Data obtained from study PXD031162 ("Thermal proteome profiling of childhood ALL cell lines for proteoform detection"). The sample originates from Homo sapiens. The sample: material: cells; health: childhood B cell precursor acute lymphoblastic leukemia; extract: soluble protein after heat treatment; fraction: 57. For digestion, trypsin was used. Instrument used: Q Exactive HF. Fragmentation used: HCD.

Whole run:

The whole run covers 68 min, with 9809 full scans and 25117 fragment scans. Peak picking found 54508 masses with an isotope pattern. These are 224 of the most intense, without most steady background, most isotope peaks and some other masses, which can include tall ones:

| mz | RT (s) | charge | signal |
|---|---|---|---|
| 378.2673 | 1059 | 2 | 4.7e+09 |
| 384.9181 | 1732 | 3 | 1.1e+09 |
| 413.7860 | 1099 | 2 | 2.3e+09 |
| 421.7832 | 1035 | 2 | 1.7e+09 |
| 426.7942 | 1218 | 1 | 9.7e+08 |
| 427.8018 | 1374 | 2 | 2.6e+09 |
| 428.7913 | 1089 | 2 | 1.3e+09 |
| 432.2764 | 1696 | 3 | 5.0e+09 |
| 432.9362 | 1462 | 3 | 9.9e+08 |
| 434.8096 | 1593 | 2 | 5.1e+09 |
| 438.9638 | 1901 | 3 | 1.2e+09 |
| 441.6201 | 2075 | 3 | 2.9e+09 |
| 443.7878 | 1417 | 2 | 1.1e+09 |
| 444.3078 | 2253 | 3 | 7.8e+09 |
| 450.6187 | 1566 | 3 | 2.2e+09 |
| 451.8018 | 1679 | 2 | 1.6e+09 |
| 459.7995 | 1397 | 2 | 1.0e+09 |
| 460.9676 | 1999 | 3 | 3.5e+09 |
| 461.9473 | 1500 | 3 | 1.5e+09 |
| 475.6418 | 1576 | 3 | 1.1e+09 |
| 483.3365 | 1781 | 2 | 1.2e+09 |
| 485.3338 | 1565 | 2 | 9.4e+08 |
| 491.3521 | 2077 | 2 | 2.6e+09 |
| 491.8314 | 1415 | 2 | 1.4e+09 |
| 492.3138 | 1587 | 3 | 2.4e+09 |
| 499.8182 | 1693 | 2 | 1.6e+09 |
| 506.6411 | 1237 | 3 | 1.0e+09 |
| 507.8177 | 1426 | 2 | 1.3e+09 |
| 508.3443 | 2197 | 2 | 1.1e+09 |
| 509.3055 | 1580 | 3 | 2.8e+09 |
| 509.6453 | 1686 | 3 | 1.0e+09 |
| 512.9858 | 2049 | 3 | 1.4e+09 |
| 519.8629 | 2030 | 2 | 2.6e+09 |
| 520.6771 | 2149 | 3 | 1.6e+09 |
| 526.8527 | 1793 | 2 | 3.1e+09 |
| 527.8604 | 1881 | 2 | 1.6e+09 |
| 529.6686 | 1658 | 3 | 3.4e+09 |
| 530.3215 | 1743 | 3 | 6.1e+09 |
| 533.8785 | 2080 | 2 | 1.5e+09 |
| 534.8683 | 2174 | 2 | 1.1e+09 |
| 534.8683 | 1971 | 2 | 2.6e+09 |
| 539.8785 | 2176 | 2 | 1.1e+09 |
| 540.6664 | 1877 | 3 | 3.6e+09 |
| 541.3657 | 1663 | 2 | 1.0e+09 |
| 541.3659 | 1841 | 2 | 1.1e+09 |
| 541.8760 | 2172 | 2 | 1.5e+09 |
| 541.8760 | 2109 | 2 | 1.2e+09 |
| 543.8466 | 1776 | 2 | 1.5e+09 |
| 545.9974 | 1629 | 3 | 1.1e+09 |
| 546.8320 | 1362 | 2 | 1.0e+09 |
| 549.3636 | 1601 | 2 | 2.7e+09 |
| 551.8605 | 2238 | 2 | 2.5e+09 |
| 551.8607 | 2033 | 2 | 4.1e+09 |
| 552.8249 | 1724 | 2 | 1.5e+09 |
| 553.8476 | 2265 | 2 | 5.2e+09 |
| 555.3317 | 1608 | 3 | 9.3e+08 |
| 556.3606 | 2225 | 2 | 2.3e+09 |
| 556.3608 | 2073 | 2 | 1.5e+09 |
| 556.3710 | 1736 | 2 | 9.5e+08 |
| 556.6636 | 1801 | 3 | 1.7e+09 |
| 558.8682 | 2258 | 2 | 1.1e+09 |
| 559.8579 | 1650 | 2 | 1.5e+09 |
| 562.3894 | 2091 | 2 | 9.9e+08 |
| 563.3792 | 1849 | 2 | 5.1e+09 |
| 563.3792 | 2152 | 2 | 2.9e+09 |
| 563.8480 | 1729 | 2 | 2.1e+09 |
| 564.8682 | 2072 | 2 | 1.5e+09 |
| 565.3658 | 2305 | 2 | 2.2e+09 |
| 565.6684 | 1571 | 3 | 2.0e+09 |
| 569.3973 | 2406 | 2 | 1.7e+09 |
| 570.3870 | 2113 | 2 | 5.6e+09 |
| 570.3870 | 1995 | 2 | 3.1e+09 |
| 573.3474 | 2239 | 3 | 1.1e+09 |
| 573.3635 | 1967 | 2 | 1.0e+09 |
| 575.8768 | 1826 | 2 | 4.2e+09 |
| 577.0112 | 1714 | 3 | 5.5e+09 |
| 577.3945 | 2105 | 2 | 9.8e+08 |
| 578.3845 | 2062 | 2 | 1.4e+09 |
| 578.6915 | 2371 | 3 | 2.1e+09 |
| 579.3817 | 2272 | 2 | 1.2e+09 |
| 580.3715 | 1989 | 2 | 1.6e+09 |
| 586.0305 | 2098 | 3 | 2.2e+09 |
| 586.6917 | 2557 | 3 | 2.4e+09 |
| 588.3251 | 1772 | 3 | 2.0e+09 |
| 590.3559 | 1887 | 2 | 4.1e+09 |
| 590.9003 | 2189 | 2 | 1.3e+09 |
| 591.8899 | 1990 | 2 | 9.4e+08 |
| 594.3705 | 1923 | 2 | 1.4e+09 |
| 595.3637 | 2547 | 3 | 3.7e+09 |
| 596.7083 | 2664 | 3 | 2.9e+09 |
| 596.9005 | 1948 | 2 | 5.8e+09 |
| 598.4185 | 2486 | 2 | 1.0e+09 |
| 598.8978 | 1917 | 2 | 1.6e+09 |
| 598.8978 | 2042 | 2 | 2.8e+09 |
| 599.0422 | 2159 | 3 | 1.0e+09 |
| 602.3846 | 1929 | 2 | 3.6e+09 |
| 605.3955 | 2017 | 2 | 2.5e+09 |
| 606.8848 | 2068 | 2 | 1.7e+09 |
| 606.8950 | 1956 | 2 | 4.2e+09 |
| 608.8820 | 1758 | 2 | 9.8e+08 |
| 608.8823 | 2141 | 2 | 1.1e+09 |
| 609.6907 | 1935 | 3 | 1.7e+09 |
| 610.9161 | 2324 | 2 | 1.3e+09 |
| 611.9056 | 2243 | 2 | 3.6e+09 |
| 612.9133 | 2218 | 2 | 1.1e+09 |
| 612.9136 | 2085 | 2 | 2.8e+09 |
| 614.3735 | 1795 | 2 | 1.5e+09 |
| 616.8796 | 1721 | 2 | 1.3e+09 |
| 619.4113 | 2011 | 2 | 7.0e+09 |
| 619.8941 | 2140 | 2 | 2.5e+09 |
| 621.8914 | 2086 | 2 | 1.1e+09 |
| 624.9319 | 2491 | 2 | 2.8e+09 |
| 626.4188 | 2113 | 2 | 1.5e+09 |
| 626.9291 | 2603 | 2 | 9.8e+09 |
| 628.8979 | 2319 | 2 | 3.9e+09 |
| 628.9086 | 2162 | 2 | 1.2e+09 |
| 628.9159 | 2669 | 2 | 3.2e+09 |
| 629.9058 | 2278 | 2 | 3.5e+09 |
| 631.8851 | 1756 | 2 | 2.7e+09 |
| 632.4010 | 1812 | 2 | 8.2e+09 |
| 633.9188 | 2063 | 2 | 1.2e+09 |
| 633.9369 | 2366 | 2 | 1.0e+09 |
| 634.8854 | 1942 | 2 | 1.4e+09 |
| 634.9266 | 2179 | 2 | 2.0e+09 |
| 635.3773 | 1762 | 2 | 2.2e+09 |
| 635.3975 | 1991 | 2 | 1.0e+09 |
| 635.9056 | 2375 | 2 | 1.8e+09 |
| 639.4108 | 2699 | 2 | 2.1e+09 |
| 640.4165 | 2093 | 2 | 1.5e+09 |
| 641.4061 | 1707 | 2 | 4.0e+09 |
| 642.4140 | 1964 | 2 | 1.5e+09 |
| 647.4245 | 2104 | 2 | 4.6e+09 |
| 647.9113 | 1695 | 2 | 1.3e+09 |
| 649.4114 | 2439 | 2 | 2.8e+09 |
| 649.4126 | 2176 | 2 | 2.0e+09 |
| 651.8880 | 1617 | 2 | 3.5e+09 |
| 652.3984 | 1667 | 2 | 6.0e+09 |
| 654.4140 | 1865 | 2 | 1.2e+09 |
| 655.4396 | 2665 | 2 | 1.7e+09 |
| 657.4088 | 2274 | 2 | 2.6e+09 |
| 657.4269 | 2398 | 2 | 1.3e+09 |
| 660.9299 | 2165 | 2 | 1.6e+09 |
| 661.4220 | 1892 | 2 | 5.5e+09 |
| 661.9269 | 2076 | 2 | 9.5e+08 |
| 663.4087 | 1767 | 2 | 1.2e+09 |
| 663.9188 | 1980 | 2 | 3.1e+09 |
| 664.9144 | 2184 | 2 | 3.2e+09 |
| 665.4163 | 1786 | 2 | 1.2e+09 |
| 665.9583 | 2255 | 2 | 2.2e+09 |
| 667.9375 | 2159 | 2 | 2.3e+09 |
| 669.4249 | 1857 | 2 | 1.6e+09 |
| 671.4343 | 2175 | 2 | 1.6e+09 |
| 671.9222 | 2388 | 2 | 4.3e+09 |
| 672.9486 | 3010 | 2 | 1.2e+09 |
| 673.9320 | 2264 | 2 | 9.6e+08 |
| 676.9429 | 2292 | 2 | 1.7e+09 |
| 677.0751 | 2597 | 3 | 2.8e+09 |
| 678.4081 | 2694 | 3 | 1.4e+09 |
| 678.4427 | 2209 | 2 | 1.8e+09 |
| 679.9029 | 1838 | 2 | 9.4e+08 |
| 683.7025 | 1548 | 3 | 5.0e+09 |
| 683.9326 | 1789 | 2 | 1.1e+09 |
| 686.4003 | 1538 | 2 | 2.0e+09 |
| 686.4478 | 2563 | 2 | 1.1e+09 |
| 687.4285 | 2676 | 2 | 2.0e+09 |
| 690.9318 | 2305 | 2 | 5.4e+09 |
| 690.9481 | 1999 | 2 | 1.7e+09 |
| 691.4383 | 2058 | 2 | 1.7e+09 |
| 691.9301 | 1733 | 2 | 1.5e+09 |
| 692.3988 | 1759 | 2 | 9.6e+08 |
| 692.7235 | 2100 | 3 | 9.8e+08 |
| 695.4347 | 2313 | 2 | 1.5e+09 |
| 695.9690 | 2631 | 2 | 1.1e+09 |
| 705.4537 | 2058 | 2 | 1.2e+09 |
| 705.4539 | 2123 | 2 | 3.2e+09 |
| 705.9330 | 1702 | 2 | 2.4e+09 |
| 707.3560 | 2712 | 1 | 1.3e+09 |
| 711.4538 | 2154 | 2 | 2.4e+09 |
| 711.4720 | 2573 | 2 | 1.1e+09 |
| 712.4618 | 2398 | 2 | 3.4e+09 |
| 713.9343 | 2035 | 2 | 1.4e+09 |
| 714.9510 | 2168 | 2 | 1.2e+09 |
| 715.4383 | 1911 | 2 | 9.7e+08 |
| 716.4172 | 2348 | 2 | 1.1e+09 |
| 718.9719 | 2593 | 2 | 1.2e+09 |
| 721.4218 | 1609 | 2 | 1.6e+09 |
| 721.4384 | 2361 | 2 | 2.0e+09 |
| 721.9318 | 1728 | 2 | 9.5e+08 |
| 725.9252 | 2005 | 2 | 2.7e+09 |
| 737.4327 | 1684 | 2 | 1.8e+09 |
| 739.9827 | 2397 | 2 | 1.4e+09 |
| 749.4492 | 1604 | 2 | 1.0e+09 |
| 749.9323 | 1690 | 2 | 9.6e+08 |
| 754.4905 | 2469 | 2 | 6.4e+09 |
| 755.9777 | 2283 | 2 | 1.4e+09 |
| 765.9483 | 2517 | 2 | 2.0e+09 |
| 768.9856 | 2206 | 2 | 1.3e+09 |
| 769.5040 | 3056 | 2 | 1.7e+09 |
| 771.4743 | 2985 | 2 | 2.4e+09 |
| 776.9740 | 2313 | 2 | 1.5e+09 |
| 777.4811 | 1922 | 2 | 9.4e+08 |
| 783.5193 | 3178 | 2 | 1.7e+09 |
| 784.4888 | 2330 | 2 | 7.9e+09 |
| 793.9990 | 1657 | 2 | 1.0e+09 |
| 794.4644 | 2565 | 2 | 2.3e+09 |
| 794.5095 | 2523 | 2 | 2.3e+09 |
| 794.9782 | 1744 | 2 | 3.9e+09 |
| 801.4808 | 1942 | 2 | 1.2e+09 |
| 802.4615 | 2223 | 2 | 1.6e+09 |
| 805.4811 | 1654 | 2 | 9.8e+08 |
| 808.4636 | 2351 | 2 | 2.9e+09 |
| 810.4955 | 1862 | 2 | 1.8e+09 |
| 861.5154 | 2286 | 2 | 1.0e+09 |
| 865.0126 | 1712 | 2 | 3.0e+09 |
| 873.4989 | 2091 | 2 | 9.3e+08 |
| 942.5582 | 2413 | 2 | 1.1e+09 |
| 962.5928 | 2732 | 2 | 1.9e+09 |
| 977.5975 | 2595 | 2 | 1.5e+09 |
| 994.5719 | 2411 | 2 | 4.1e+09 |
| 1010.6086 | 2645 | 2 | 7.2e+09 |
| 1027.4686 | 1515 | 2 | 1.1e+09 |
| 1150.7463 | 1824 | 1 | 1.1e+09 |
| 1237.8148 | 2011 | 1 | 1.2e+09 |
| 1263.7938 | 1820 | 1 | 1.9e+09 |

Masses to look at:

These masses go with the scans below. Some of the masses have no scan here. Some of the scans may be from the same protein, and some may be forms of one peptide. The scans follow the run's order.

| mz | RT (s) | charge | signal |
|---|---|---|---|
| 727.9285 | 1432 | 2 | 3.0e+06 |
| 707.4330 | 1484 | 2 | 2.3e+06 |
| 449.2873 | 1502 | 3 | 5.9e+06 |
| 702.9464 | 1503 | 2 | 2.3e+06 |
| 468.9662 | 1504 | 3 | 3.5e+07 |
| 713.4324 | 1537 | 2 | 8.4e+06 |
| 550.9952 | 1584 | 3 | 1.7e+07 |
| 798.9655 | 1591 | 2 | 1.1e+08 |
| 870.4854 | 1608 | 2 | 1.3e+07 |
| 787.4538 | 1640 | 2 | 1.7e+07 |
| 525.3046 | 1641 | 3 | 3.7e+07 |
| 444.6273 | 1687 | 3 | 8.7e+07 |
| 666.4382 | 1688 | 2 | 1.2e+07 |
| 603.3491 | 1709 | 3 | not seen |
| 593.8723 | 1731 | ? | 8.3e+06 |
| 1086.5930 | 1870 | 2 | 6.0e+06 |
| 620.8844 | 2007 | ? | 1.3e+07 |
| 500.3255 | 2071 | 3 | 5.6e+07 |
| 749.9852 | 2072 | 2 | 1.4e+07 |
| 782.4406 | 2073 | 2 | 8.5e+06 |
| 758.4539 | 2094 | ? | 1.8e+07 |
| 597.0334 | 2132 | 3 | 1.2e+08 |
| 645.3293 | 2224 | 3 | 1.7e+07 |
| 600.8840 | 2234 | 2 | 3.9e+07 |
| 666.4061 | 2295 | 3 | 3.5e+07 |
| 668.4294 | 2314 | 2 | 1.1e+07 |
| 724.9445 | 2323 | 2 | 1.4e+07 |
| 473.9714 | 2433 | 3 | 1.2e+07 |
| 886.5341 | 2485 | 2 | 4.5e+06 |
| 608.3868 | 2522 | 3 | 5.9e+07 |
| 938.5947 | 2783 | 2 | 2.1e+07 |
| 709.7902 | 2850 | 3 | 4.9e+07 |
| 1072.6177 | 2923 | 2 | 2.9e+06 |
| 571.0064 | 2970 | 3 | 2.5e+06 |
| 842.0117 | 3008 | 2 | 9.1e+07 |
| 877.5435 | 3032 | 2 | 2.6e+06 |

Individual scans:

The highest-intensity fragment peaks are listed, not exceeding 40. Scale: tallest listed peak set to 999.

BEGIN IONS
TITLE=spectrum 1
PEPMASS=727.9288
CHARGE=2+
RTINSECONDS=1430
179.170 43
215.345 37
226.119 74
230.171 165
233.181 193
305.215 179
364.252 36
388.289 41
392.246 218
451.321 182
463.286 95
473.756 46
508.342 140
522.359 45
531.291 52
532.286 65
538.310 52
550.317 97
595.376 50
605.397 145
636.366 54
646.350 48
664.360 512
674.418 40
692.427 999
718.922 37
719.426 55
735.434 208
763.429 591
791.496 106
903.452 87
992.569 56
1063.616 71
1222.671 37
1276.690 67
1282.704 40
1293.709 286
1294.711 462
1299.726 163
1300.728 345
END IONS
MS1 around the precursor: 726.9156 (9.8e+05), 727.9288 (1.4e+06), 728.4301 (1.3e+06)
Ranking:
  (tmtpro)-SASNVPSGK(tmtpro), probability 99%
Peak annotations: 305.215 -> intact tag | 364.252 -> a1 | 392.246 -> b1 | 451.321 -> y1 | 463.286 -> b2 | 508.342 -> y2 | 550.317 -> b3 | 595.376 -> y3 | 636.366 -> a4 | 646.350 -> b4-H2O | 664.360 -> b4 | 674.418 -> y4-H2O | 692.427 -> y4 | 718.922 -> parent-H2O^2 | 719.426 -> parent-H2O^2 iso1 | 735.434 -> a5 | 763.429 -> b5 | 791.496 -> y5 | 992.569 -> y7 | 1063.616 -> y8

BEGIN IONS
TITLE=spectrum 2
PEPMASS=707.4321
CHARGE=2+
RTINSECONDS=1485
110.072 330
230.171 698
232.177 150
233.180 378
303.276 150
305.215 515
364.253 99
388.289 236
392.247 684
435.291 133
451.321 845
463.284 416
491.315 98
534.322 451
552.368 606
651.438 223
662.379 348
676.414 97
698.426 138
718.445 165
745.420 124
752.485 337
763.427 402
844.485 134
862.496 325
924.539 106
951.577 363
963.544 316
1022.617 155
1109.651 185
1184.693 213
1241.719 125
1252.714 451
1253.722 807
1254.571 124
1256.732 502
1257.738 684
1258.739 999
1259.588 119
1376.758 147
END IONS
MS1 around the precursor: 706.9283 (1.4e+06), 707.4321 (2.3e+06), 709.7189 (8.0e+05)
Ranking:
  (tmtpro)-SAAQTSLK(tmtpro), probability 98%
Peak annotations: 305.215 -> intact tag | 364.253 -> a1 | 392.247 -> b1 | 435.291 -> a2 | 451.321 -> y1 | 463.284 -> b2 | 534.322 -> b3 | 651.438 -> y3 | 662.379 -> b4 | 698.426 -> parent-H2O^2 | 745.420 -> b5-H2O | 752.485 -> y4 | 763.427 -> b5 | 951.577 -> y6 | 963.544 -> b7 | 1022.617 -> y7

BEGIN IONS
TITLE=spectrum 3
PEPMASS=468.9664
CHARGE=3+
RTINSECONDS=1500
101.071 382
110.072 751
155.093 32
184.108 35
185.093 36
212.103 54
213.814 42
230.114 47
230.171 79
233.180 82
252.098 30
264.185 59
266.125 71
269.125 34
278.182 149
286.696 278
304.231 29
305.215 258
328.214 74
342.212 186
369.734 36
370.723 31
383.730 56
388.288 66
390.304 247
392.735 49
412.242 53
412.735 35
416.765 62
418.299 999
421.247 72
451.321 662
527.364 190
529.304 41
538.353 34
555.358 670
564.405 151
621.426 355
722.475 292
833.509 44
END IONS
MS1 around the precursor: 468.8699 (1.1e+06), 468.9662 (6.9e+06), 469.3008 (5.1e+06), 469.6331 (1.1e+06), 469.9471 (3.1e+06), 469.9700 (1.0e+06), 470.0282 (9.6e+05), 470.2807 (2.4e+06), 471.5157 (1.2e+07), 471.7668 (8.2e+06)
Ranking:
  (tmtpro)-IHQTGLK(tmtpro), probability 99%
Peak annotations: 101.071 -> immonium Q | 110.072 -> immonium H | 212.103 -> internal QT-H2O | 230.114 -> internal QT | 266.125 -> internal HQ | 278.182 -> b2^2 | 305.215 -> intact tag | 342.212 -> b3^2 | 383.730 -> b4-H2O^2 | 390.304 -> a1 | 392.735 -> b4^2 | 412.242 -> b5-H2O^2 | 412.735 -> b5-NH3^2 | 416.765 -> y5-H2O^2 | 418.299 -> b1 | 421.247 -> b5^2 | 451.321 -> y1 | 527.364 -> a2 | 555.358 -> b2 | 564.405 -> y2 | 621.426 -> y3 | 722.475 -> y4 | 833.509 -> y5-NH3

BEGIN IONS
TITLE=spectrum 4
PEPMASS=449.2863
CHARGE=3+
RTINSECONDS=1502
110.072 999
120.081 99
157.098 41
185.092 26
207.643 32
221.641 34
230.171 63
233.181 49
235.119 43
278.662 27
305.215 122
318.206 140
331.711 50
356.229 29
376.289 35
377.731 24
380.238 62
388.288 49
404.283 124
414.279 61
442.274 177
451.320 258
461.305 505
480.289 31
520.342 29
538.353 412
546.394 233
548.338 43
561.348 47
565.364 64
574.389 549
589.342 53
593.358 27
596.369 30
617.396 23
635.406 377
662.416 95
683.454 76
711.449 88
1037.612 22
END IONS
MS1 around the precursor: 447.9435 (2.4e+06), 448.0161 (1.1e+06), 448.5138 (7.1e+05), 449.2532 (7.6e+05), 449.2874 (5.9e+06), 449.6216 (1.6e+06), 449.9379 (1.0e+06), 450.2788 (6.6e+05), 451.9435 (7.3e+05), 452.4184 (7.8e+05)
Ranking:
  (tmtpro)-VGIHPSK(tmtpro), probability 99%
Peak annotations: 110.072 -> immonium H | 157.098 -> internal PS-CO | 185.092 -> internal PS | 235.119 -> internal HP | 305.215 -> intact tag | 318.206 -> y3^2 | 356.229 -> b4^2 | 376.289 -> a1 | 377.731 -> y4-H2O^2 | 404.283 -> b1 | 451.320 -> y1 | 461.305 -> b2 | 520.342 -> y2-H2O | 538.353 -> y2 | 546.394 -> a3 | 574.389 -> b3 | 617.396 -> y3-H2O | 635.406 -> y3 | 683.454 -> a4 | 711.449 -> b4

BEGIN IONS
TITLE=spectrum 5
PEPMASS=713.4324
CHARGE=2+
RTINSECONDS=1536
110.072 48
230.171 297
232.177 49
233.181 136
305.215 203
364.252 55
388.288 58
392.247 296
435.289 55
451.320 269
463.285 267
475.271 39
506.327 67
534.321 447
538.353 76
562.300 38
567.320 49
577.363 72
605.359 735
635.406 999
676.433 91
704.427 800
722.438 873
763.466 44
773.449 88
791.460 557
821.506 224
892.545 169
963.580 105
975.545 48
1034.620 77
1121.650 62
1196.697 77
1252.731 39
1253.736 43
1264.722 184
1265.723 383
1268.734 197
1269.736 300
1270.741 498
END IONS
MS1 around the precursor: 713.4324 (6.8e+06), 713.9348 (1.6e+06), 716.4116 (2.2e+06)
Ranking:
  (tmtpro)-SAAAVSPSK(tmtpro), probability 99%
Peak annotations: 305.215 -> intact tag | 364.252 -> a1 | 392.247 -> b1 | 435.289 -> a2 | 451.320 -> y1 | 463.285 -> b2 | 506.327 -> a3 | 534.321 -> b3 | 538.353 -> y2 | 577.363 -> a4 | 605.359 -> b4 | 635.406 -> y3 | 676.433 -> a5 | 704.427 -> b5 | 722.438 -> y4 | 763.466 -> a6 | 773.449 -> b6-H2O | 791.460 -> b6 | 821.506 -> y5 | 892.545 -> y6 | 963.580 -> y7 | 975.545 -> b8 | 1034.620 -> y8

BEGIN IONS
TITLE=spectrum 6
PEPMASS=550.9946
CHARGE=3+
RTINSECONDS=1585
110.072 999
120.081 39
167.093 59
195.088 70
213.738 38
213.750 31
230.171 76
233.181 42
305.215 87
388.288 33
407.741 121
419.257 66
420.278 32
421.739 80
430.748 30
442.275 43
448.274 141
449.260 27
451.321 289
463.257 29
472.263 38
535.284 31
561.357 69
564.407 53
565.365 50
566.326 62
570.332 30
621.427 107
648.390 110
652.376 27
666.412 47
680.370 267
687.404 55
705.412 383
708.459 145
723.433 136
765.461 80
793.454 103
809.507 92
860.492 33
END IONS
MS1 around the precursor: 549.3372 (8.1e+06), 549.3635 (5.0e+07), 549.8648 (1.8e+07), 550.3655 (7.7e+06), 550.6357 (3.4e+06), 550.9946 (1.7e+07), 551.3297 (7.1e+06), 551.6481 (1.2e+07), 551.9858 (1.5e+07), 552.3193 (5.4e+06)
Ranking:
  (tmtpro)-E(me)ISGHTSGIK(tmtpro), probability 90%
Peak annotations: 110.072 -> immonium H | 167.093 -> internal GH-CO | 195.088 -> internal GH | 305.215 -> intact tag | 420.278 -> a1 | 421.739 -> b5^2 | 448.274 -> b1 | 451.321 -> y1 | 463.257 -> b6-H2O^2 | 472.263 -> b6^2 | 535.284 -> b8-H2O^2 | 561.357 -> b2 | 564.407 -> y2 | 621.427 -> y3 | 648.390 -> b3 | 687.404 -> b4-H2O | 705.412 -> b4 | 708.459 -> y4 | 809.507 -> y5

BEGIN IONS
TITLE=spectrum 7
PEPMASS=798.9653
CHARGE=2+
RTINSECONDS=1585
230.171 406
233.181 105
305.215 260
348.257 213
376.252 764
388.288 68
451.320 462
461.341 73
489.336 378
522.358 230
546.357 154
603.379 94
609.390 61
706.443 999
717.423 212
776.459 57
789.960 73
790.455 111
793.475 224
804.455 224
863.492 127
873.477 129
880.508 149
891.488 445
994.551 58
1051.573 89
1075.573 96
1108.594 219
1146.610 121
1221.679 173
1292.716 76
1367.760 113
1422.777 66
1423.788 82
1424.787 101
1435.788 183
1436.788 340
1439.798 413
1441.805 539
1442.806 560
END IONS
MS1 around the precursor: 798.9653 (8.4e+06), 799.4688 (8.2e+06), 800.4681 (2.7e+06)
Ranking:
  (tmtpro)-ALGGNSSPSAK(tmtpro), probability 99%
Peak annotations: 305.215 -> intact tag | 348.257 -> a1 | 376.252 -> b1 | 451.320 -> y1 | 461.341 -> a2 | 489.336 -> b2 | 522.358 -> y2 | 546.357 -> b3 | 603.379 -> b4 | 609.390 -> y3 | 706.443 -> y4 | 717.423 -> b5 | 776.459 -> a6 | 789.960 -> parent-H2O^2 | 790.455 -> parent-NH3^2 | 793.475 -> y5 | 804.455 -> b6 | 863.492 -> a7 | 873.477 -> b7-H2O | 880.508 -> y6 | 891.488 -> b7 | 994.551 -> y7 | 1051.573 -> y8 | 1075.573 -> b9 | 1108.594 -> y9 | 1146.610 -> b10 | 1221.679 -> y10

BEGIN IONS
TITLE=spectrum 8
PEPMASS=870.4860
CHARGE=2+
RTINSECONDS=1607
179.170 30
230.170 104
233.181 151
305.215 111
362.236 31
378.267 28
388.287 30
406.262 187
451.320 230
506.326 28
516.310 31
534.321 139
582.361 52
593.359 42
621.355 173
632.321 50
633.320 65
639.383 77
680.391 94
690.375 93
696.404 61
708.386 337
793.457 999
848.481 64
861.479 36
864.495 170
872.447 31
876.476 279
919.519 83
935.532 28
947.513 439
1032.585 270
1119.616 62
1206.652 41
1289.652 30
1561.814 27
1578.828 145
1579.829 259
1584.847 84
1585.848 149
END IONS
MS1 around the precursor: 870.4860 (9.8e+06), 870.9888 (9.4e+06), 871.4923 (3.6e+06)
Ranking:
  (tmtpro)-TQSSPAAPGGMK(tmtpro), probability 99%
Peak annotations: 305.215 -> intact tag | 378.267 -> a1 | 406.262 -> b1 | 451.320 -> y1 | 506.326 -> a2 | 516.310 -> b2-H2O | 534.321 -> b2 | 582.361 -> y2 | 593.359 -> a3 | 621.355 -> b3 | 639.383 -> y3 | 680.391 -> a4 | 690.375 -> b4-H2O | 696.404 -> y4 | 708.386 -> b4 | 793.457 -> y5 | 848.481 -> a6 | 861.479 -> parent-H2O^2 | 864.495 -> y6 | 876.476 -> b6 | 919.519 -> a7 | 935.532 -> y7 | 947.513 -> b7 | 1032.585 -> y8 | 1119.616 -> y9 | 1206.652 -> y10 | 1289.652 -> b11

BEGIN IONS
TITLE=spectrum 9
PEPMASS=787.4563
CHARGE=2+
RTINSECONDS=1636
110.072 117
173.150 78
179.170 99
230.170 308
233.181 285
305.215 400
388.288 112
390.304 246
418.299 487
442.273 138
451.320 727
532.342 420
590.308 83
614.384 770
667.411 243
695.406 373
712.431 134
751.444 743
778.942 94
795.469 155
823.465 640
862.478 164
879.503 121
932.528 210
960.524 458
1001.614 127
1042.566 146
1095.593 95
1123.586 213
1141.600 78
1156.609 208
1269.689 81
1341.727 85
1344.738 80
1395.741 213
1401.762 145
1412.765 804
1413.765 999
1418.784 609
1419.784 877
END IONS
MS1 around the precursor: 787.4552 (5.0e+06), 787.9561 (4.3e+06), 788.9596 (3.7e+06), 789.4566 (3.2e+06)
Ranking:
  (tmtpro)-LNYQHYK(tmtpro), probability 99%
Peak annotations: 110.072 -> immonium H | 305.215 -> intact tag | 390.304 -> a1 | 418.299 -> b1 | 451.320 -> y1 | 532.342 -> b2 | 614.384 -> y2 | 667.411 -> a3 | 695.406 -> b3 | 751.444 -> y3 | 778.942 -> parent-NH3^2 | 795.469 -> a4 | 823.465 -> b4 | 862.478 -> y4-NH3 | 879.503 -> y4 | 932.528 -> a5 | 960.524 -> b5 | 1042.566 -> y5 | 1095.593 -> a6 | 1123.586 -> b6 | 1156.609 -> y6

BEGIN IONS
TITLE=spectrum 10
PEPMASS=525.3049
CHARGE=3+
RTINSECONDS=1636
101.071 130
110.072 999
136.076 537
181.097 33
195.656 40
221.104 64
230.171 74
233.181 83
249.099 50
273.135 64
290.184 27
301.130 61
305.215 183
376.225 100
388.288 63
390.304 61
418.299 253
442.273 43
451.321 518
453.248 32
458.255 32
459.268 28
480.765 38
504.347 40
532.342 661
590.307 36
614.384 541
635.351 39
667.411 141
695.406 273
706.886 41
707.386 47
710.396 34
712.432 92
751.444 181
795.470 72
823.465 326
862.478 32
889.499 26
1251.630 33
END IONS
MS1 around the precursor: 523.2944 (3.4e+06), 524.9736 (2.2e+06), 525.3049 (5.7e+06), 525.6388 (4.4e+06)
The same neutral mass as scan 9, at another charge and at about the same time. Recurring here: that scan's b1, b2, b3, b4, y1, y2 and y3.
Ranking:
  (tmtpro)-LNYQHYK(tmtpro), probability 99%
Peak annotations: 101.071 -> immonium Q | 110.072 -> immonium H | 136.076 -> immonium Y | 273.135 -> internal HY-CO | 301.130 -> internal HY | 305.215 -> intact tag | 376.225 -> y3^2 | 390.304 -> a1 | 418.299 -> b1 | 451.321 -> y1 | 480.765 -> b5^2 | 504.347 -> a2 | 532.342 -> b2 | 614.384 -> y2 | 667.411 -> a3 | 695.406 -> b3 | 751.444 -> y3 | 795.470 -> a4 | 823.465 -> b4 | 862.478 -> y4-NH3

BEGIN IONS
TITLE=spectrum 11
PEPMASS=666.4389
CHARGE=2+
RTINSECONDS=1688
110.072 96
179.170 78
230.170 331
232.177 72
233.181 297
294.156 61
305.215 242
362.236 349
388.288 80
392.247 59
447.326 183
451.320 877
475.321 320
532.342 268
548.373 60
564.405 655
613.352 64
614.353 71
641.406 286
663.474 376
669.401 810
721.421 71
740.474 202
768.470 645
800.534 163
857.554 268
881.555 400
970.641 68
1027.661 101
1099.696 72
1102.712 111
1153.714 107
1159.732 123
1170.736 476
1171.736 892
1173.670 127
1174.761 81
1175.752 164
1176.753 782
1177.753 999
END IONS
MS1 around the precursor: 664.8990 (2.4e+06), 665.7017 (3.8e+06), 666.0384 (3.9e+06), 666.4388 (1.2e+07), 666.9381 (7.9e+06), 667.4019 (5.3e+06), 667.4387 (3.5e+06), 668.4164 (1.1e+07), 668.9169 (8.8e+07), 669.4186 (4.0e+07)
Ranking:
  (tmtpro)-GIGHVIK(tmtpro), probability 99%
Peak annotations: 110.072 -> immonium H | 294.156 -> internal GHV | 305.215 -> intact tag | 362.236 -> b1 | 447.326 -> a2 | 451.320 -> y1 | 475.321 -> b2 | 532.342 -> b3 | 564.405 -> y2 | 641.406 -> a4 | 663.474 -> y3 | 669.401 -> b4 | 740.474 -> a5 | 768.470 -> b5 | 800.534 -> y4 | 857.554 -> y5 | 881.555 -> b6 | 970.641 -> y6

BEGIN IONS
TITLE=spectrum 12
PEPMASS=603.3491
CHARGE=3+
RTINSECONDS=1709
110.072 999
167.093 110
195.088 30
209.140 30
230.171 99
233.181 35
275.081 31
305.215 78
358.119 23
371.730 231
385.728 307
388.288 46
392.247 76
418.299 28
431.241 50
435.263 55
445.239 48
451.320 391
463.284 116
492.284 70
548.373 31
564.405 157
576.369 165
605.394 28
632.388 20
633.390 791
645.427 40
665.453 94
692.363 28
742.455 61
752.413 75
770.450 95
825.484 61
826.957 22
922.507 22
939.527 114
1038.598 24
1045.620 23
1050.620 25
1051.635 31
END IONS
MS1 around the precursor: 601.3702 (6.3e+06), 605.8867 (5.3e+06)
Ranking:
  (tmtpro)-SALGHVNC(cam)TIK(tmtpro), probability 99%
Peak annotations: 110.072 -> immonium H | 167.093 -> internal GH-CO | 195.088 -> internal GH | 275.081 -> internal NC(cam) | 305.215 -> intact tag | 385.728 -> b5^2 | 392.247 -> b1 | 435.263 -> b6^2 | 451.320 -> y1 | 463.284 -> b2 | 492.284 -> b7^2 | 548.373 -> a3 | 564.405 -> y2 | 576.369 -> b3 | 605.394 -> a4 | 633.390 -> b4 | 665.453 -> y3 | 742.455 -> a5 | 770.450 -> b5 | 825.484 -> y4 | 922.507 -> y5-NH3 | 939.527 -> y5 | 1038.598 -> y6

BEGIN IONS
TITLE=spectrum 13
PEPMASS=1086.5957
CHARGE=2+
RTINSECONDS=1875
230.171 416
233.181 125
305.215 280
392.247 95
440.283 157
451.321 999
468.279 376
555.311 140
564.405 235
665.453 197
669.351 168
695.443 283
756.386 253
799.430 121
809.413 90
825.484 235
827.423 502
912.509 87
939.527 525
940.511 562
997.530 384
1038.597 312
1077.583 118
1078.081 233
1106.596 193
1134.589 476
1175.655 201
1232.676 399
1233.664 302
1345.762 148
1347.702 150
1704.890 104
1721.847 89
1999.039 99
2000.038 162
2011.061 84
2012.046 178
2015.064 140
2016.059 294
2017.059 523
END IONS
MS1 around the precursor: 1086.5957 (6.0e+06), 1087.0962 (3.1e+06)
Against scan 12, the neutral mass is about 364.15 Da heavier. The peaks in common include that scan's y1, y2, y3, y4, y5 and y6. Shifted by that mass: scan 12's b1 to 756.386 (b4 here), b2 to 827.423 (b5 here), b3 to 940.511 (b6 here), b4 to 997.530 (b7 here), b5 to 1134.589 (b8 here).
Ranking:
  (tmtpro)-YSNSALGHVNC(cam)TIK(tmtpro), probability 99%
Peak annotations: 305.215 -> intact tag | 440.283 -> a1 | 451.321 -> y1 | 468.279 -> b1 | 555.311 -> b2 | 564.405 -> y2 | 665.453 -> y3 | 669.351 -> b3 | 756.386 -> b4 | 799.430 -> a5 | 809.413 -> b5-H2O | 825.484 -> y4 | 827.423 -> b5 | 912.509 -> a6 | 939.527 -> y5 | 940.511 -> b6 | 997.530 -> b7 | 1038.597 -> y6 | 1077.583 -> parent-H2O^2 | 1078.081 -> parent-NH3^2 | 1106.596 -> a8 | 1134.589 -> b8 | 1175.655 -> y7 | 1232.676 -> y8 | 1233.664 -> b9 | 1345.762 -> y9 | 1347.702 -> b10

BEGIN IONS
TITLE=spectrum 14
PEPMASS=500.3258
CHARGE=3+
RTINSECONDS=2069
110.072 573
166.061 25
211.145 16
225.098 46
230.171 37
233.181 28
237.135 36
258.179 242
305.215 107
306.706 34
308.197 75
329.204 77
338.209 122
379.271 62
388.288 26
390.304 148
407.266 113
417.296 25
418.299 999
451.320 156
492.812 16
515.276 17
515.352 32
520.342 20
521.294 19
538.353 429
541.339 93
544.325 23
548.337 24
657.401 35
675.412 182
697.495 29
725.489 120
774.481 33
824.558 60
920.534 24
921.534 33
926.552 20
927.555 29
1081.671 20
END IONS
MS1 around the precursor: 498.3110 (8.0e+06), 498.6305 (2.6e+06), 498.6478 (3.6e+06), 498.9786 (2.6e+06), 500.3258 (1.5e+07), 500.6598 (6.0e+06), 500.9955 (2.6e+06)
Ranking:
  (tmtpro)-IPPLVHSK(tmtpro), probability 99%
Peak annotations: 110.072 -> immonium H | 211.145 -> internal PL | 225.098 -> internal HS | 237.135 -> internal VH | 305.215 -> intact tag | 308.197 -> internal PPL | 329.204 -> y3-H2O^2 | 338.209 -> y3^2 | 390.304 -> a1 | 407.266 -> internal PPLV | 418.299 -> b1 | 451.320 -> y1 | 492.812 -> y6^2 | 515.352 -> b2 | 520.342 -> y2-H2O | 538.353 -> y2 | 541.339 -> y7^2 | 544.325 -> internal PPLVH | 657.401 -> y3-H2O | 675.412 -> y3 | 697.495 -> a4 | 725.489 -> b4 | 774.481 -> y4 | 824.558 -> b5 | 1081.671 -> y7

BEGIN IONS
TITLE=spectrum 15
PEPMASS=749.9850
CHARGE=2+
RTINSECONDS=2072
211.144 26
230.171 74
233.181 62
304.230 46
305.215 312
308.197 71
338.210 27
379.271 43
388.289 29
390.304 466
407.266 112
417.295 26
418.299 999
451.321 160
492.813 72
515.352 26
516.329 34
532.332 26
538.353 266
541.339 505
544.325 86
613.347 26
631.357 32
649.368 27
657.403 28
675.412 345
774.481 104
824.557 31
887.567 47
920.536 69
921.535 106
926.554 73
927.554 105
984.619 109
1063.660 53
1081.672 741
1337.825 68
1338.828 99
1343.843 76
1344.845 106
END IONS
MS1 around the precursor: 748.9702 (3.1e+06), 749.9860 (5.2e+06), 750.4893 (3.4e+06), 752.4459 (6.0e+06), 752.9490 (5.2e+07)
Same neutral mass as scan 14, at another charge and at about the same time. Recurring here: scan 14's b5, y1, y2, y3, y4, y6^2, y7 and y7^2.
Ranking:
  (tmtpro)-IPPLVHSK(tmtpro), probability 99%
Peak annotations: 211.144 -> internal PL | 305.215 -> intact tag | 308.197 -> internal PPL | 390.304 -> a1 | 407.266 -> internal PPLV | 418.299 -> b1 | 451.321 -> y1 | 492.813 -> y6^2 | 515.352 -> b2 | 532.332 -> y7-H2O^2 | 538.353 -> y2 | 541.339 -> y7^2 | 544.325 -> internal PPLVH | 631.357 -> internal PPLVHS | 657.403 -> y3-H2O | 675.412 -> y3 | 774.481 -> y4 | 824.557 -> b5 | 887.567 -> y5 | 984.619 -> y6 | 1063.660 -> y7-H2O | 1081.672 -> y7

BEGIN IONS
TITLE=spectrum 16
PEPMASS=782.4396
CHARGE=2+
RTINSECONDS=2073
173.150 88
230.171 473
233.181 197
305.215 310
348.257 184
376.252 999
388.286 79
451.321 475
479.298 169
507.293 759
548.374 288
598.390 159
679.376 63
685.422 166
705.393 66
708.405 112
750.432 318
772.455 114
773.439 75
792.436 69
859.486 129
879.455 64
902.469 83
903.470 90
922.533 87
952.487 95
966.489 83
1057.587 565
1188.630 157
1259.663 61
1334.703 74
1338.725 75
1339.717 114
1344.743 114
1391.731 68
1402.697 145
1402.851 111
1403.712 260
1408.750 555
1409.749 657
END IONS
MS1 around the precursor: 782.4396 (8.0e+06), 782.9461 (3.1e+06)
Ranking:
  (tmtpro)-AMPTSSSFK(tmtpro), probability 99%
Peak annotations: 305.215 -> intact tag | 348.257 -> a1 | 376.252 -> b1 | 451.321 -> y1 | 479.298 -> a2 | 507.293 -> b2 | 598.390 -> y2 | 685.422 -> y3 | 705.393 -> b4 | 772.455 -> y4 | 773.439 -> parent-H2O^2 | 859.486 -> y5 | 879.455 -> b6 | 966.489 -> b7 | 1057.587 -> y7 | 1188.630 -> y8

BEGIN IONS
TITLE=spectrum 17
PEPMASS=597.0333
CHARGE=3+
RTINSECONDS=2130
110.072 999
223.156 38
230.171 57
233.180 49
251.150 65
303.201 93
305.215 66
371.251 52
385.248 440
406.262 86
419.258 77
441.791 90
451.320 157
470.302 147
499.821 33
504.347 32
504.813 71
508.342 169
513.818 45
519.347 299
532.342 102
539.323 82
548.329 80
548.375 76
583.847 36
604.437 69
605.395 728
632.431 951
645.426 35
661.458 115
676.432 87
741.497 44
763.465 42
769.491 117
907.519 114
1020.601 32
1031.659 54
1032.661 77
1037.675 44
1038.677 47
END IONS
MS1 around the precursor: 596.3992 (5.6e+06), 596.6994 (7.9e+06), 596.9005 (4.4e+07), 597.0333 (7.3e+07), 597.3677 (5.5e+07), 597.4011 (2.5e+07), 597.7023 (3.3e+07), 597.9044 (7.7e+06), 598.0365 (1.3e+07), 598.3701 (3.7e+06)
Ranking:
  (tmtpro)-TLLHLGSSAPGK(tmtpro), probability 99%
Peak annotations: 110.072 -> immonium H | 223.156 -> internal LH-CO | 251.150 -> internal LH | 303.201 -> y3^2 | 305.215 -> intact tag | 385.248 -> b4^2 | 406.262 -> b1 | 441.791 -> b5^2 | 451.320 -> y1 | 470.302 -> b6^2 | 504.813 -> b7-H2O^2 | 508.342 -> y2 | 513.818 -> b7^2 | 519.347 -> b2 | 548.329 -> b8-H2O^2 | 583.847 -> b9-H2O^2 | 604.437 -> a3 | 605.395 -> y3 | 632.431 -> b3 | 676.432 -> y4 | 741.497 -> a4 | 763.465 -> y5 | 769.491 -> b4 | 907.519 -> y7 | 1020.601 -> y8

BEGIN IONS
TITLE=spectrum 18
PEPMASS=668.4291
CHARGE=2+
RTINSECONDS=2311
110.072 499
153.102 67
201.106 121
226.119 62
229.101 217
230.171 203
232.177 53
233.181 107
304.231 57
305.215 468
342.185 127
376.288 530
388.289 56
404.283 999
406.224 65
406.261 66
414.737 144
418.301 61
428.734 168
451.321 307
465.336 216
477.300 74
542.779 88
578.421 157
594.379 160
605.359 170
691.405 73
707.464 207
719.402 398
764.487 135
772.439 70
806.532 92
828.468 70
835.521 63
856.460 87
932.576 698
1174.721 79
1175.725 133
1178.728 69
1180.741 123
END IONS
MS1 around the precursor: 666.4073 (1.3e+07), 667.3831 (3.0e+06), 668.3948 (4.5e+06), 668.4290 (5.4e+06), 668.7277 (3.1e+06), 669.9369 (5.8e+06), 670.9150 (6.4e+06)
Ranking:
  (tmtpro)-VPAGLE(me)K(tmtpro), probability 90%
Peak annotations: 226.119 -> internal PAG | 305.215 -> intact tag | 376.288 -> a1 | 404.283 -> b1 | 451.321 -> y1 | 594.379 -> y2 | 707.464 -> y3 | 764.487 -> y4 | 835.521 -> y5 | 932.576 -> y6

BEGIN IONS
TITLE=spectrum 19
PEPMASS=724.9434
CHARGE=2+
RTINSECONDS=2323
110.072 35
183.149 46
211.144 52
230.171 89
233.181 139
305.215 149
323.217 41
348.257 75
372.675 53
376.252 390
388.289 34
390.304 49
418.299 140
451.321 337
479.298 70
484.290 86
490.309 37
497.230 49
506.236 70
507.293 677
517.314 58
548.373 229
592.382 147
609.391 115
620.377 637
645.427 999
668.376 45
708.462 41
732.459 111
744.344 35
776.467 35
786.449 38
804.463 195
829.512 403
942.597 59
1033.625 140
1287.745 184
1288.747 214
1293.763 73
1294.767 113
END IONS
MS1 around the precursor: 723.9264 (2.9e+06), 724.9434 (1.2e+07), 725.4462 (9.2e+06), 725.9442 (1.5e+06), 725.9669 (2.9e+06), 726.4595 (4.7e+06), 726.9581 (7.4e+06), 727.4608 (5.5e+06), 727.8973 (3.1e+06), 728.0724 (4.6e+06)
Ranking:
  (tmtpro)-AMLPSPPK(tmtpro), probability 99%
Peak annotations: 183.149 -> internal LP-CO | 211.144 -> internal LP | 305.215 -> intact tag | 348.257 -> a1 | 376.252 -> b1 | 451.321 -> y1 | 479.298 -> a2 | 507.293 -> b2 | 548.373 -> y2 | 592.382 -> a3 | 620.377 -> b3 | 645.427 -> y3 | 732.459 -> y4 | 776.467 -> a5 | 786.449 -> b5-H2O | 804.463 -> b5 | 829.512 -> y5 | 942.597 -> y6

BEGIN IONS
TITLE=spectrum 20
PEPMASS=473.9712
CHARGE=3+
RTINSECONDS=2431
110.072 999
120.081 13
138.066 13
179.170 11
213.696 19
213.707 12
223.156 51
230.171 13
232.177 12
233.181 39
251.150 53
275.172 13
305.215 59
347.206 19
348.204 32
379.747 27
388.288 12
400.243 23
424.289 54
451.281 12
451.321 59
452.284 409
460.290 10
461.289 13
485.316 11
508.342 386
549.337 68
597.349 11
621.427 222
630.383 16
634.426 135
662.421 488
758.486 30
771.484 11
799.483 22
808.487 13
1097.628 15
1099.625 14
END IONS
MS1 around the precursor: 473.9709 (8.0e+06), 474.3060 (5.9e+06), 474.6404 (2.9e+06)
Ranking:
  (tmtpro)-FPLHLGK(tmtpro), probability 99%
Peak annotations: 110.072 -> immonium H | 120.081 -> immonium F | 223.156 -> internal LH-CO | 251.150 -> internal LH | 305.215 -> intact tag | 348.204 -> internal PLH | 379.747 -> y4^2 | 400.243 -> b4^2 | 424.289 -> a1 | 451.321 -> y1 | 452.284 -> b1 | 461.289 -> internal PLHL | 508.342 -> y2 | 549.337 -> b2 | 621.427 -> y3 | 634.426 -> a3 | 662.421 -> b3 | 758.486 -> y4 | 771.484 -> a4 | 799.483 -> b4

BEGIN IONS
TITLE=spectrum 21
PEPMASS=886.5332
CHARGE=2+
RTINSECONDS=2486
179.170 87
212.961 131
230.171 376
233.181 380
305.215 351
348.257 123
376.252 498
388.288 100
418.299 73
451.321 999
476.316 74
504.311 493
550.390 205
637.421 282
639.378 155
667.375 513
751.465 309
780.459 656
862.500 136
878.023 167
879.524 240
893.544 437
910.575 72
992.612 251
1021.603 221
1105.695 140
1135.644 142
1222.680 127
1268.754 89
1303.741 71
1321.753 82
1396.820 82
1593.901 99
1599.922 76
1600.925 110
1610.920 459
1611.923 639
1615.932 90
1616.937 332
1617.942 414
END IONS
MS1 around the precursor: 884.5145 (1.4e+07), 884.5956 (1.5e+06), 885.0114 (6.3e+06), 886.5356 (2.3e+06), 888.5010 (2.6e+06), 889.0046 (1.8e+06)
Ranking:
  (tmtpro)-AQYLLQNSVK(tmtpro), probability 99%
Peak annotations: 305.215 -> intact tag | 348.257 -> a1 | 376.252 -> b1 | 451.321 -> y1 | 476.316 -> a2 | 504.311 -> b2 | 550.390 -> y2 | 637.421 -> y3 | 639.378 -> a3 | 667.375 -> b3 | 751.465 -> y4 | 780.459 -> b4 | 862.500 -> y5-NH3 | 878.023 -> parent-NH3^2 | 879.524 -> y5 | 893.544 -> b5 | 992.612 -> y6 | 1021.603 -> b6 | 1105.695 -> y7 | 1135.644 -> b7 | 1222.680 -> b8 | 1268.754 -> y8 | 1303.741 -> b9-H2O | 1321.753 -> b9 | 1396.820 -> y9

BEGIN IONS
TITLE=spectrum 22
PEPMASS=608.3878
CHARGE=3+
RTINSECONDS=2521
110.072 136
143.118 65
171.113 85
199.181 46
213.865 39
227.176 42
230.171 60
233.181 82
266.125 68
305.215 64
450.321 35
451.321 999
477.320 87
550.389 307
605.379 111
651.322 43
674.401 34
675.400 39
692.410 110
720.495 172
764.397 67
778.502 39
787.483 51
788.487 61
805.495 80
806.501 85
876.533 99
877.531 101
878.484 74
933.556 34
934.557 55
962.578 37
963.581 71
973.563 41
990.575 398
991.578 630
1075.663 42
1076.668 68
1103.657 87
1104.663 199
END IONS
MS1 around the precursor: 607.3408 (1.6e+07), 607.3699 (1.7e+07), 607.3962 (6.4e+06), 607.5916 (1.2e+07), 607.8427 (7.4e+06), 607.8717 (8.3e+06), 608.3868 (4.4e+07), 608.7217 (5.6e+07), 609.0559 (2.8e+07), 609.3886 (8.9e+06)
Ranking:
  LLIHQSLAGGIIGVK(tmtpro), probability 99%
Peak annotations: 110.072 -> immonium H | 143.118 -> internal GI-CO | 171.113 -> internal GI | 199.181 -> a2 | 227.176 -> b2 | 266.125 -> internal HQ | 305.215 -> intact tag | 451.321 -> y1 | 477.320 -> b4 | 550.389 -> y2 | 605.379 -> b5 | 674.401 -> b6-H2O | 692.410 -> b6 | 720.495 -> y4 | 787.483 -> b7-H2O | 805.495 -> b7 | 876.533 -> b8 | 877.531 -> b8 iso1 | 933.556 -> b9 | 962.578 -> a10 | 990.575 -> b10 | 1075.663 -> a11 | 1103.657 -> b11

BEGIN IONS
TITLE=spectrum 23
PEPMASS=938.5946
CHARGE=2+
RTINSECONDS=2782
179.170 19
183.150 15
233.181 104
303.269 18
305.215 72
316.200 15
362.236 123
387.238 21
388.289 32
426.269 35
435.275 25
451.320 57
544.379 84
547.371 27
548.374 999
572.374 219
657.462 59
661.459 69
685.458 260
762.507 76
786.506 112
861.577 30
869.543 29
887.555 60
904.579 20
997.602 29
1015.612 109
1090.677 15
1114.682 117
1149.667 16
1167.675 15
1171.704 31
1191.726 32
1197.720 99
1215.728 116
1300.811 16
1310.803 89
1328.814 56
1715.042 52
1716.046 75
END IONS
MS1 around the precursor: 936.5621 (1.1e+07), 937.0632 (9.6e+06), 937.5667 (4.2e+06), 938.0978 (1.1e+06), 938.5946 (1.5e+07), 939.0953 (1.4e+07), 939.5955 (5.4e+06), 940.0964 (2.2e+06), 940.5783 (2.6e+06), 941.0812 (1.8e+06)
Ranking:
  (tmtpro)-GPIITTQVTIPK(tmtpro), probability 99%
Peak annotations: 305.215 -> intact tag | 362.236 -> b1 | 451.320 -> y1 | 544.379 -> a3 | 548.374 -> y2 | 572.374 -> b3 | 657.462 -> a4 | 661.459 -> y3 | 685.458 -> b4 | 762.507 -> y4 | 786.506 -> b5 | 861.577 -> y5 | 869.543 -> b6-H2O | 887.555 -> b6 | 997.602 -> b7-H2O | 1015.612 -> b7 | 1090.677 -> y7 | 1114.682 -> b8 | 1191.726 -> y8 | 1197.720 -> b9-H2O | 1215.728 -> b9 | 1300.811 -> a10 | 1310.803 -> b10-H2O | 1328.814 -> b10

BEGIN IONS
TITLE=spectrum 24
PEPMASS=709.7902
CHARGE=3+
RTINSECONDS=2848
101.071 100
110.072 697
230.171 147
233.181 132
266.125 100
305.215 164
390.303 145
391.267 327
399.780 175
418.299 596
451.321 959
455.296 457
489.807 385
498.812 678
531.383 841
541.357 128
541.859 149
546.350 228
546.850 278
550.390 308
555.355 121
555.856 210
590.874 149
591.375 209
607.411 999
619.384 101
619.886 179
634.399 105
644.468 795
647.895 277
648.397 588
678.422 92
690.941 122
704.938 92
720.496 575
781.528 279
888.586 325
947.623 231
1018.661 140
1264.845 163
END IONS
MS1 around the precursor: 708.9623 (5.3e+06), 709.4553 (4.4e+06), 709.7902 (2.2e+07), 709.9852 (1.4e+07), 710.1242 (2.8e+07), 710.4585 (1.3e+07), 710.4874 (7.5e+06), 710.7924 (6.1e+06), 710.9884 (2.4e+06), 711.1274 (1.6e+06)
Against scan 22, this peptide measures about 304.21 Da heavier. The peaks in common include scan 22's y1, y2 and y4. Shifted by that mass: scan 22's b2 to 531.383, b4 to 781.528.
Ranking:
  (tmtpro)-LLIHQSLAGGIIGVK(tmtpro), probability 99%
Peak annotations: 101.071 -> immonium Q | 110.072 -> immonium H | 266.125 -> internal HQ | 305.215 -> intact tag | 390.303 -> a1 | 391.267 -> b4^2 | 418.299 -> b1 | 451.321 -> y1 | 455.296 -> b5^2 | 489.807 -> b6-H2O^2 | 498.812 -> b6^2 | 531.383 -> b2 | 546.350 -> b7-H2O^2 | 546.850 -> b7-H2O^2 iso1 | 550.390 -> y2 | 555.355 -> b7^2 | 590.874 -> b8^2 | 591.375 -> b8^2 iso1 | 607.411 -> y3 | 619.384 -> b9^2 | 644.468 -> b3 | 647.895 -> b10^2 | 720.496 -> y4 | 781.528 -> b4 | 947.623 -> y7 | 1018.661 -> y8

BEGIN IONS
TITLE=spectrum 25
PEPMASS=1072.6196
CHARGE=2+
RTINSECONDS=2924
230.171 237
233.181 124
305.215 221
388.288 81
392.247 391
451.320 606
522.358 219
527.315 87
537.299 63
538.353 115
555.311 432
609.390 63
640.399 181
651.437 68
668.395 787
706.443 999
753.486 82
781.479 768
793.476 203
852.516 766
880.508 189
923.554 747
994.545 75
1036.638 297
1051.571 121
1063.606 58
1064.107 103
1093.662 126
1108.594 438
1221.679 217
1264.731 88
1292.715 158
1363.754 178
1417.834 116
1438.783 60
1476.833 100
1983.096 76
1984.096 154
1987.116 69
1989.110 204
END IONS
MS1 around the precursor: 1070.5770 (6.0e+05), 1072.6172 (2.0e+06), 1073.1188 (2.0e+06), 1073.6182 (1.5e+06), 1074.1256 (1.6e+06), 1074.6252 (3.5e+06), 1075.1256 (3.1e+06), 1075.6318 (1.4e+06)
Against scan 7, this peptide measures about 547.31 Da heavier. The peaks in common include that scan's y3, y4, y5, y6, y7, y8, y9 and y10. Moved by the same mass: scan 7's b1 to 923.554 (b6 here), b2 to 1036.638 (b7 here), b3 to 1093.662 (b8 here), b5 to 1264.731 (b10 here), b7 to 1438.783 (b12 here).
Ranking:
  (tmtpro)-SYLLAALGGNSSPSAK(tmtpro), probability 99%
Peak annotations: 305.215 -> intact tag | 392.247 -> b1 | 451.320 -> y1 | 522.358 -> y2 | 527.315 -> a2 | 537.299 -> b2-H2O | 555.311 -> b2 | 609.390 -> y3 | 640.399 -> a3 | 668.395 -> b3 | 706.443 -> y4 | 753.486 -> a4 | 781.479 -> b4 | 793.476 -> y5 | 852.516 -> b5 | 880.508 -> y6 | 923.554 -> b6 | 994.545 -> y7 | 1036.638 -> b7 | 1051.571 -> y8 | 1063.606 -> parent-H2O^2 | 1064.107 -> parent-NH3^2 | 1093.662 -> b8 | 1108.594 -> y9 | 1221.679 -> y10 | 1264.731 -> b10 | 1292.715 -> y11 | 1363.754 -> y12 | 1438.783 -> b12 | 1476.833 -> y13

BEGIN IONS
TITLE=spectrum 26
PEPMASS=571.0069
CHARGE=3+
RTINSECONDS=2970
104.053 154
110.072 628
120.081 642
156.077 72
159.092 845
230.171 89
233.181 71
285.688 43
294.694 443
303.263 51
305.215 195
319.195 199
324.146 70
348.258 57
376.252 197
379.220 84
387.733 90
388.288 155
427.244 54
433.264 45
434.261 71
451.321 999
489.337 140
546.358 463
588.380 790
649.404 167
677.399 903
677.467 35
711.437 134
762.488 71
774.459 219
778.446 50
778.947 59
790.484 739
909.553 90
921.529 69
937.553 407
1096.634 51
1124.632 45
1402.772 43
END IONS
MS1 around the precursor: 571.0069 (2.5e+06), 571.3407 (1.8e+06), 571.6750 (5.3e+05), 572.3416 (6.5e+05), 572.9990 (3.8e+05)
Ranking:
  (tmtpro)-ALGMLFWHK(tmtpro), probability 99%
Peak annotations: 104.053 -> immonium M | 110.072 -> immonium H | 120.081 -> immonium F | 159.092 -> immonium W | 294.694 -> y2^2 | 305.215 -> intact tag | 324.146 -> internal WH | 348.258 -> a1 | 376.252 -> b1 | 379.220 -> y3-NH3^2 | 387.733 -> y3^2 | 451.321 -> y1 | 489.337 -> b2 | 546.358 -> b3 | 588.380 -> y2 | 649.404 -> a4 | 677.399 -> b4 | 762.488 -> a5 | 774.459 -> y3 | 790.484 -> b5 | 909.553 -> a6 | 921.529 -> y4 | 937.553 -> b6

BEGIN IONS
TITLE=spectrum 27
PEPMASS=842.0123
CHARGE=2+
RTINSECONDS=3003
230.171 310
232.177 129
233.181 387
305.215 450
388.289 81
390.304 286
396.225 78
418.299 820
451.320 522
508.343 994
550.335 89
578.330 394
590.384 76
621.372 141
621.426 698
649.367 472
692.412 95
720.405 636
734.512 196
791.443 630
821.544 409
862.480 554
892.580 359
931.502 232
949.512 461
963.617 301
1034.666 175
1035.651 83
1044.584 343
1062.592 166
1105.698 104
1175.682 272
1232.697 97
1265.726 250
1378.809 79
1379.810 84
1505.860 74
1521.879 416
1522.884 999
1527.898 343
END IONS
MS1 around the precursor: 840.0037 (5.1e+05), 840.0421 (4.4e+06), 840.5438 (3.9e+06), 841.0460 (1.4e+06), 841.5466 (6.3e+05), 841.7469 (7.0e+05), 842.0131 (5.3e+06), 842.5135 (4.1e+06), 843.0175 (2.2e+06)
Ranking:
  (tmtpro)-LC(cam)AAAASILGK(tmtpro), probability 99%
Peak annotations: 305.215 -> intact tag | 390.304 -> a1 | 418.299 -> b1 | 451.320 -> y1 | 508.343 -> y2 | 550.335 -> a2 | 578.330 -> b2 | 621.372 -> a3 | 621.426 -> y3 | 649.367 -> b3 | 692.412 -> a4 | 720.405 -> b4 | 734.512 -> y4 | 791.443 -> b5 | 821.544 -> y5 | 862.480 -> b6 | 892.580 -> y6 | 931.502 -> b7-H2O | 949.512 -> b7 | 963.617 -> y7 | 1044.584 -> b8-H2O | 1062.592 -> b8 | 1105.698 -> y9 | 1175.682 -> b9 | 1232.697 -> b10 | 1265.726 -> y10

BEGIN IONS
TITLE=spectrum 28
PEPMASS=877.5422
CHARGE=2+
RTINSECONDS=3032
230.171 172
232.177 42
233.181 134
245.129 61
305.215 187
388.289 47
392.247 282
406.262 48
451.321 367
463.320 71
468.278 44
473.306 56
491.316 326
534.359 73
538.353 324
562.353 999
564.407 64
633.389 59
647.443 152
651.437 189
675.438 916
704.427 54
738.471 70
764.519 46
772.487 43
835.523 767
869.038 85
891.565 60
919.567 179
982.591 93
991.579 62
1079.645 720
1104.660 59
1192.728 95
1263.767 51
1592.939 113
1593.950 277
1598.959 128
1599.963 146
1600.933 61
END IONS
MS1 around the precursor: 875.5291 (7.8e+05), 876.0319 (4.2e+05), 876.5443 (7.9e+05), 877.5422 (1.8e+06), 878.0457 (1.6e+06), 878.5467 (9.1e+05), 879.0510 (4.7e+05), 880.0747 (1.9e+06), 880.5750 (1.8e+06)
Ranking:
  (tmtpro)-SVALPFPSISK(tmtpro), probability 99%
Peak annotations: 245.129 -> internal PF | 305.215 -> intact tag | 392.247 -> b1 | 451.321 -> y1 | 463.320 -> a2 | 473.306 -> b2-H2O | 491.316 -> b2 | 534.359 -> a3 | 538.353 -> y2 | 562.353 -> b3 | 647.443 -> a4 | 651.437 -> y3 | 675.438 -> b4 | 738.471 -> y4 | 772.487 -> b5 | 835.523 -> y5 | 891.565 -> a6 | 919.567 -> b6 | 982.591 -> y6 | 1079.645 -> y7 | 1192.728 -> y8 | 1263.767 -> y9

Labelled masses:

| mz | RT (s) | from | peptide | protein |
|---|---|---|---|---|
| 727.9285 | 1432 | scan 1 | (tmtpro)-SASNVPSGK(tmtpro) | RCOR3 |
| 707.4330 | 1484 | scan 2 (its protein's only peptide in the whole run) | (tmtpro)-SAAQTSLK(tmtpro) | FBXO5 (rests on one peptide) |
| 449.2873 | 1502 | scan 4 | (tmtpro)-VGIHPSK(tmtpro) | RPL26L1 (or a close relative) |
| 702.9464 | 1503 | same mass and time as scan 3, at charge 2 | (tmtpro)-IHQTGLK(tmtpro) | UPF1 |
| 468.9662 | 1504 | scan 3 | (tmtpro)-IHQTGLK(tmtpro) | UPF1 |
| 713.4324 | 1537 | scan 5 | (tmtpro)-SAAAVSPSK(tmtpro) | RTN4 |
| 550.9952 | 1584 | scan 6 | (tmtpro)-E(me)ISGHTSGIK(tmtpro) | STRAP |
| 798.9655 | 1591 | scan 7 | (tmtpro)-ALGGNSSPSAK(tmtpro) | RPLP2 |
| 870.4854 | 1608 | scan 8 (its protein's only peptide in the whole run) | (tmtpro)-TQSSPAAPGGMK(tmtpro) | HDAC5 (rests on one peptide) |
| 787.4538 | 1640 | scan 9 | (tmtpro)-LNYQHYK(tmtpro) | HNRNPK |
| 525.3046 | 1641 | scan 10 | (tmtpro)-LNYQHYK(tmtpro) | HNRNPK |
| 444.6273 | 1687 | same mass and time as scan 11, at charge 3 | (tmtpro)-GIGHVIK(tmtpro) | UPF1 |
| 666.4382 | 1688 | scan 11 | (tmtpro)-GIGHVIK(tmtpro) | UPF1 |
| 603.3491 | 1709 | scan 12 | (tmtpro)-SALGHVNC(cam)TIK(tmtpro) | RTN4 |
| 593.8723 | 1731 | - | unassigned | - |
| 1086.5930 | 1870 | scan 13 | (tmtpro)-YSNSALGHVNC(cam)TIK(tmtpro) | RTN4 |
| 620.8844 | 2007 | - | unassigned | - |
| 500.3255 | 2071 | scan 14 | (tmtpro)-IPPLVHSK(tmtpro) | CEP170 (or a close relative) |
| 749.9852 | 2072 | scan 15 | (tmtpro)-IPPLVHSK(tmtpro) | CEP170 (or a close relative) |
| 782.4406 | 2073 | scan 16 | (tmtpro)-AMPTSSSFK(tmtpro) | CEP170 |
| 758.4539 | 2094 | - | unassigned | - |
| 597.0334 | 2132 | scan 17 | (tmtpro)-TLLHLGSSAPGK(tmtpro) | CEP170 |
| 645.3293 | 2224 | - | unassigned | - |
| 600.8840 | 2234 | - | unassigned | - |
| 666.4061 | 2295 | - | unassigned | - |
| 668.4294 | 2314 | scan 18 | (tmtpro)-VPAGLE(me)K(tmtpro) | DDT (or a close relative) |
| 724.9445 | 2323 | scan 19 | (tmtpro)-AMLPSPPK(tmtpro) | CEP170 (or a close relative) |
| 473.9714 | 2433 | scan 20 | (tmtpro)-FPLHLGK(tmtpro) | MDC1 |
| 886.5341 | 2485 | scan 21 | (tmtpro)-AQYLLQNSVK(tmtpro) | HNRNPK |
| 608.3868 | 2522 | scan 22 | LLIHQSLAGGIIGVK(tmtpro) | HNRNPK |
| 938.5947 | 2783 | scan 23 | (tmtpro)-GPIITTQVTIPK(tmtpro) | HNRNPK |
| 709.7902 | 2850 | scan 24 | (tmtpro)-LLIHQSLAGGIIGVK(tmtpro) | HNRNPK |
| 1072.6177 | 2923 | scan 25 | (tmtpro)-SYLLAALGGNSSPSAK(tmtpro) | RPLP2 |
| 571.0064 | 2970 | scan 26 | (tmtpro)-ALGMLFWHK(tmtpro) | RCOR3 (or a close relative) |
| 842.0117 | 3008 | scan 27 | (tmtpro)-LC(cam)AAAASILGK(tmtpro) | DDT (or a close relative) |
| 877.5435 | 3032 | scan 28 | (tmtpro)-SVALPFPSISK(tmtpro) | MDC1 |

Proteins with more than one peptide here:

- Scans 1 and 26: 2 peptides of REST corepressor 3 (RCOR3, Q9P2K3). These scans cover residues 61-69 and 366-374 of its 495 residues. 1 of the peptides could also come from a close relative.
- Scans 3 and 11: 2 peptides of Regulator of nonsense transcripts 1 (UPF1, Q92900). These scans cover residues 387-393 and 545-551 of its 1129 residues.
- Scans 5, 12 and 13: 3 peptides of Reticulon-4 (RTN4, Q9NQC3). These scans cover residues 124-132 and 1091-1104 of its 1192 residues.
- Scans 7 and 25: 2 peptides of Large ribosomal subunit protein P2 (RPLP2, P05387). These scans cover residues 6-21 of its 115 residues.
- Scans 9, 10, 21, 22, 23 and 24: 4 peptides of Heterogeneous nuclear ribonucleoprotein K (HNRNPK, P61978). These scans cover residues 133-139, 149-163, 385-396 and 447-456 of its 463 residues.
- Scans 14, 15, 16, 17 and 19: 4 peptides of Centrosomal protein of 170 kDa (CEP170, Q5SW79). These scans cover residues 718-729, 1274-1282, 1368-1375 and 1511-1518 of its 1584 residues. 2 of the peptides could also come from a close relative.
- Scans 18 and 27: 2 peptides of D-dopachrome decarboxylase (DDT, P30046). These scans cover residues 15-21 and 23-33 of its 118 residues. Each could also come from a close relative.
- Scans 20 and 28: 2 peptides of Mediator of DNA damage checkpoint protein 1 (MDC1, Q14676). These scans cover residues 47-53 and 63-73 of its 2089 residues.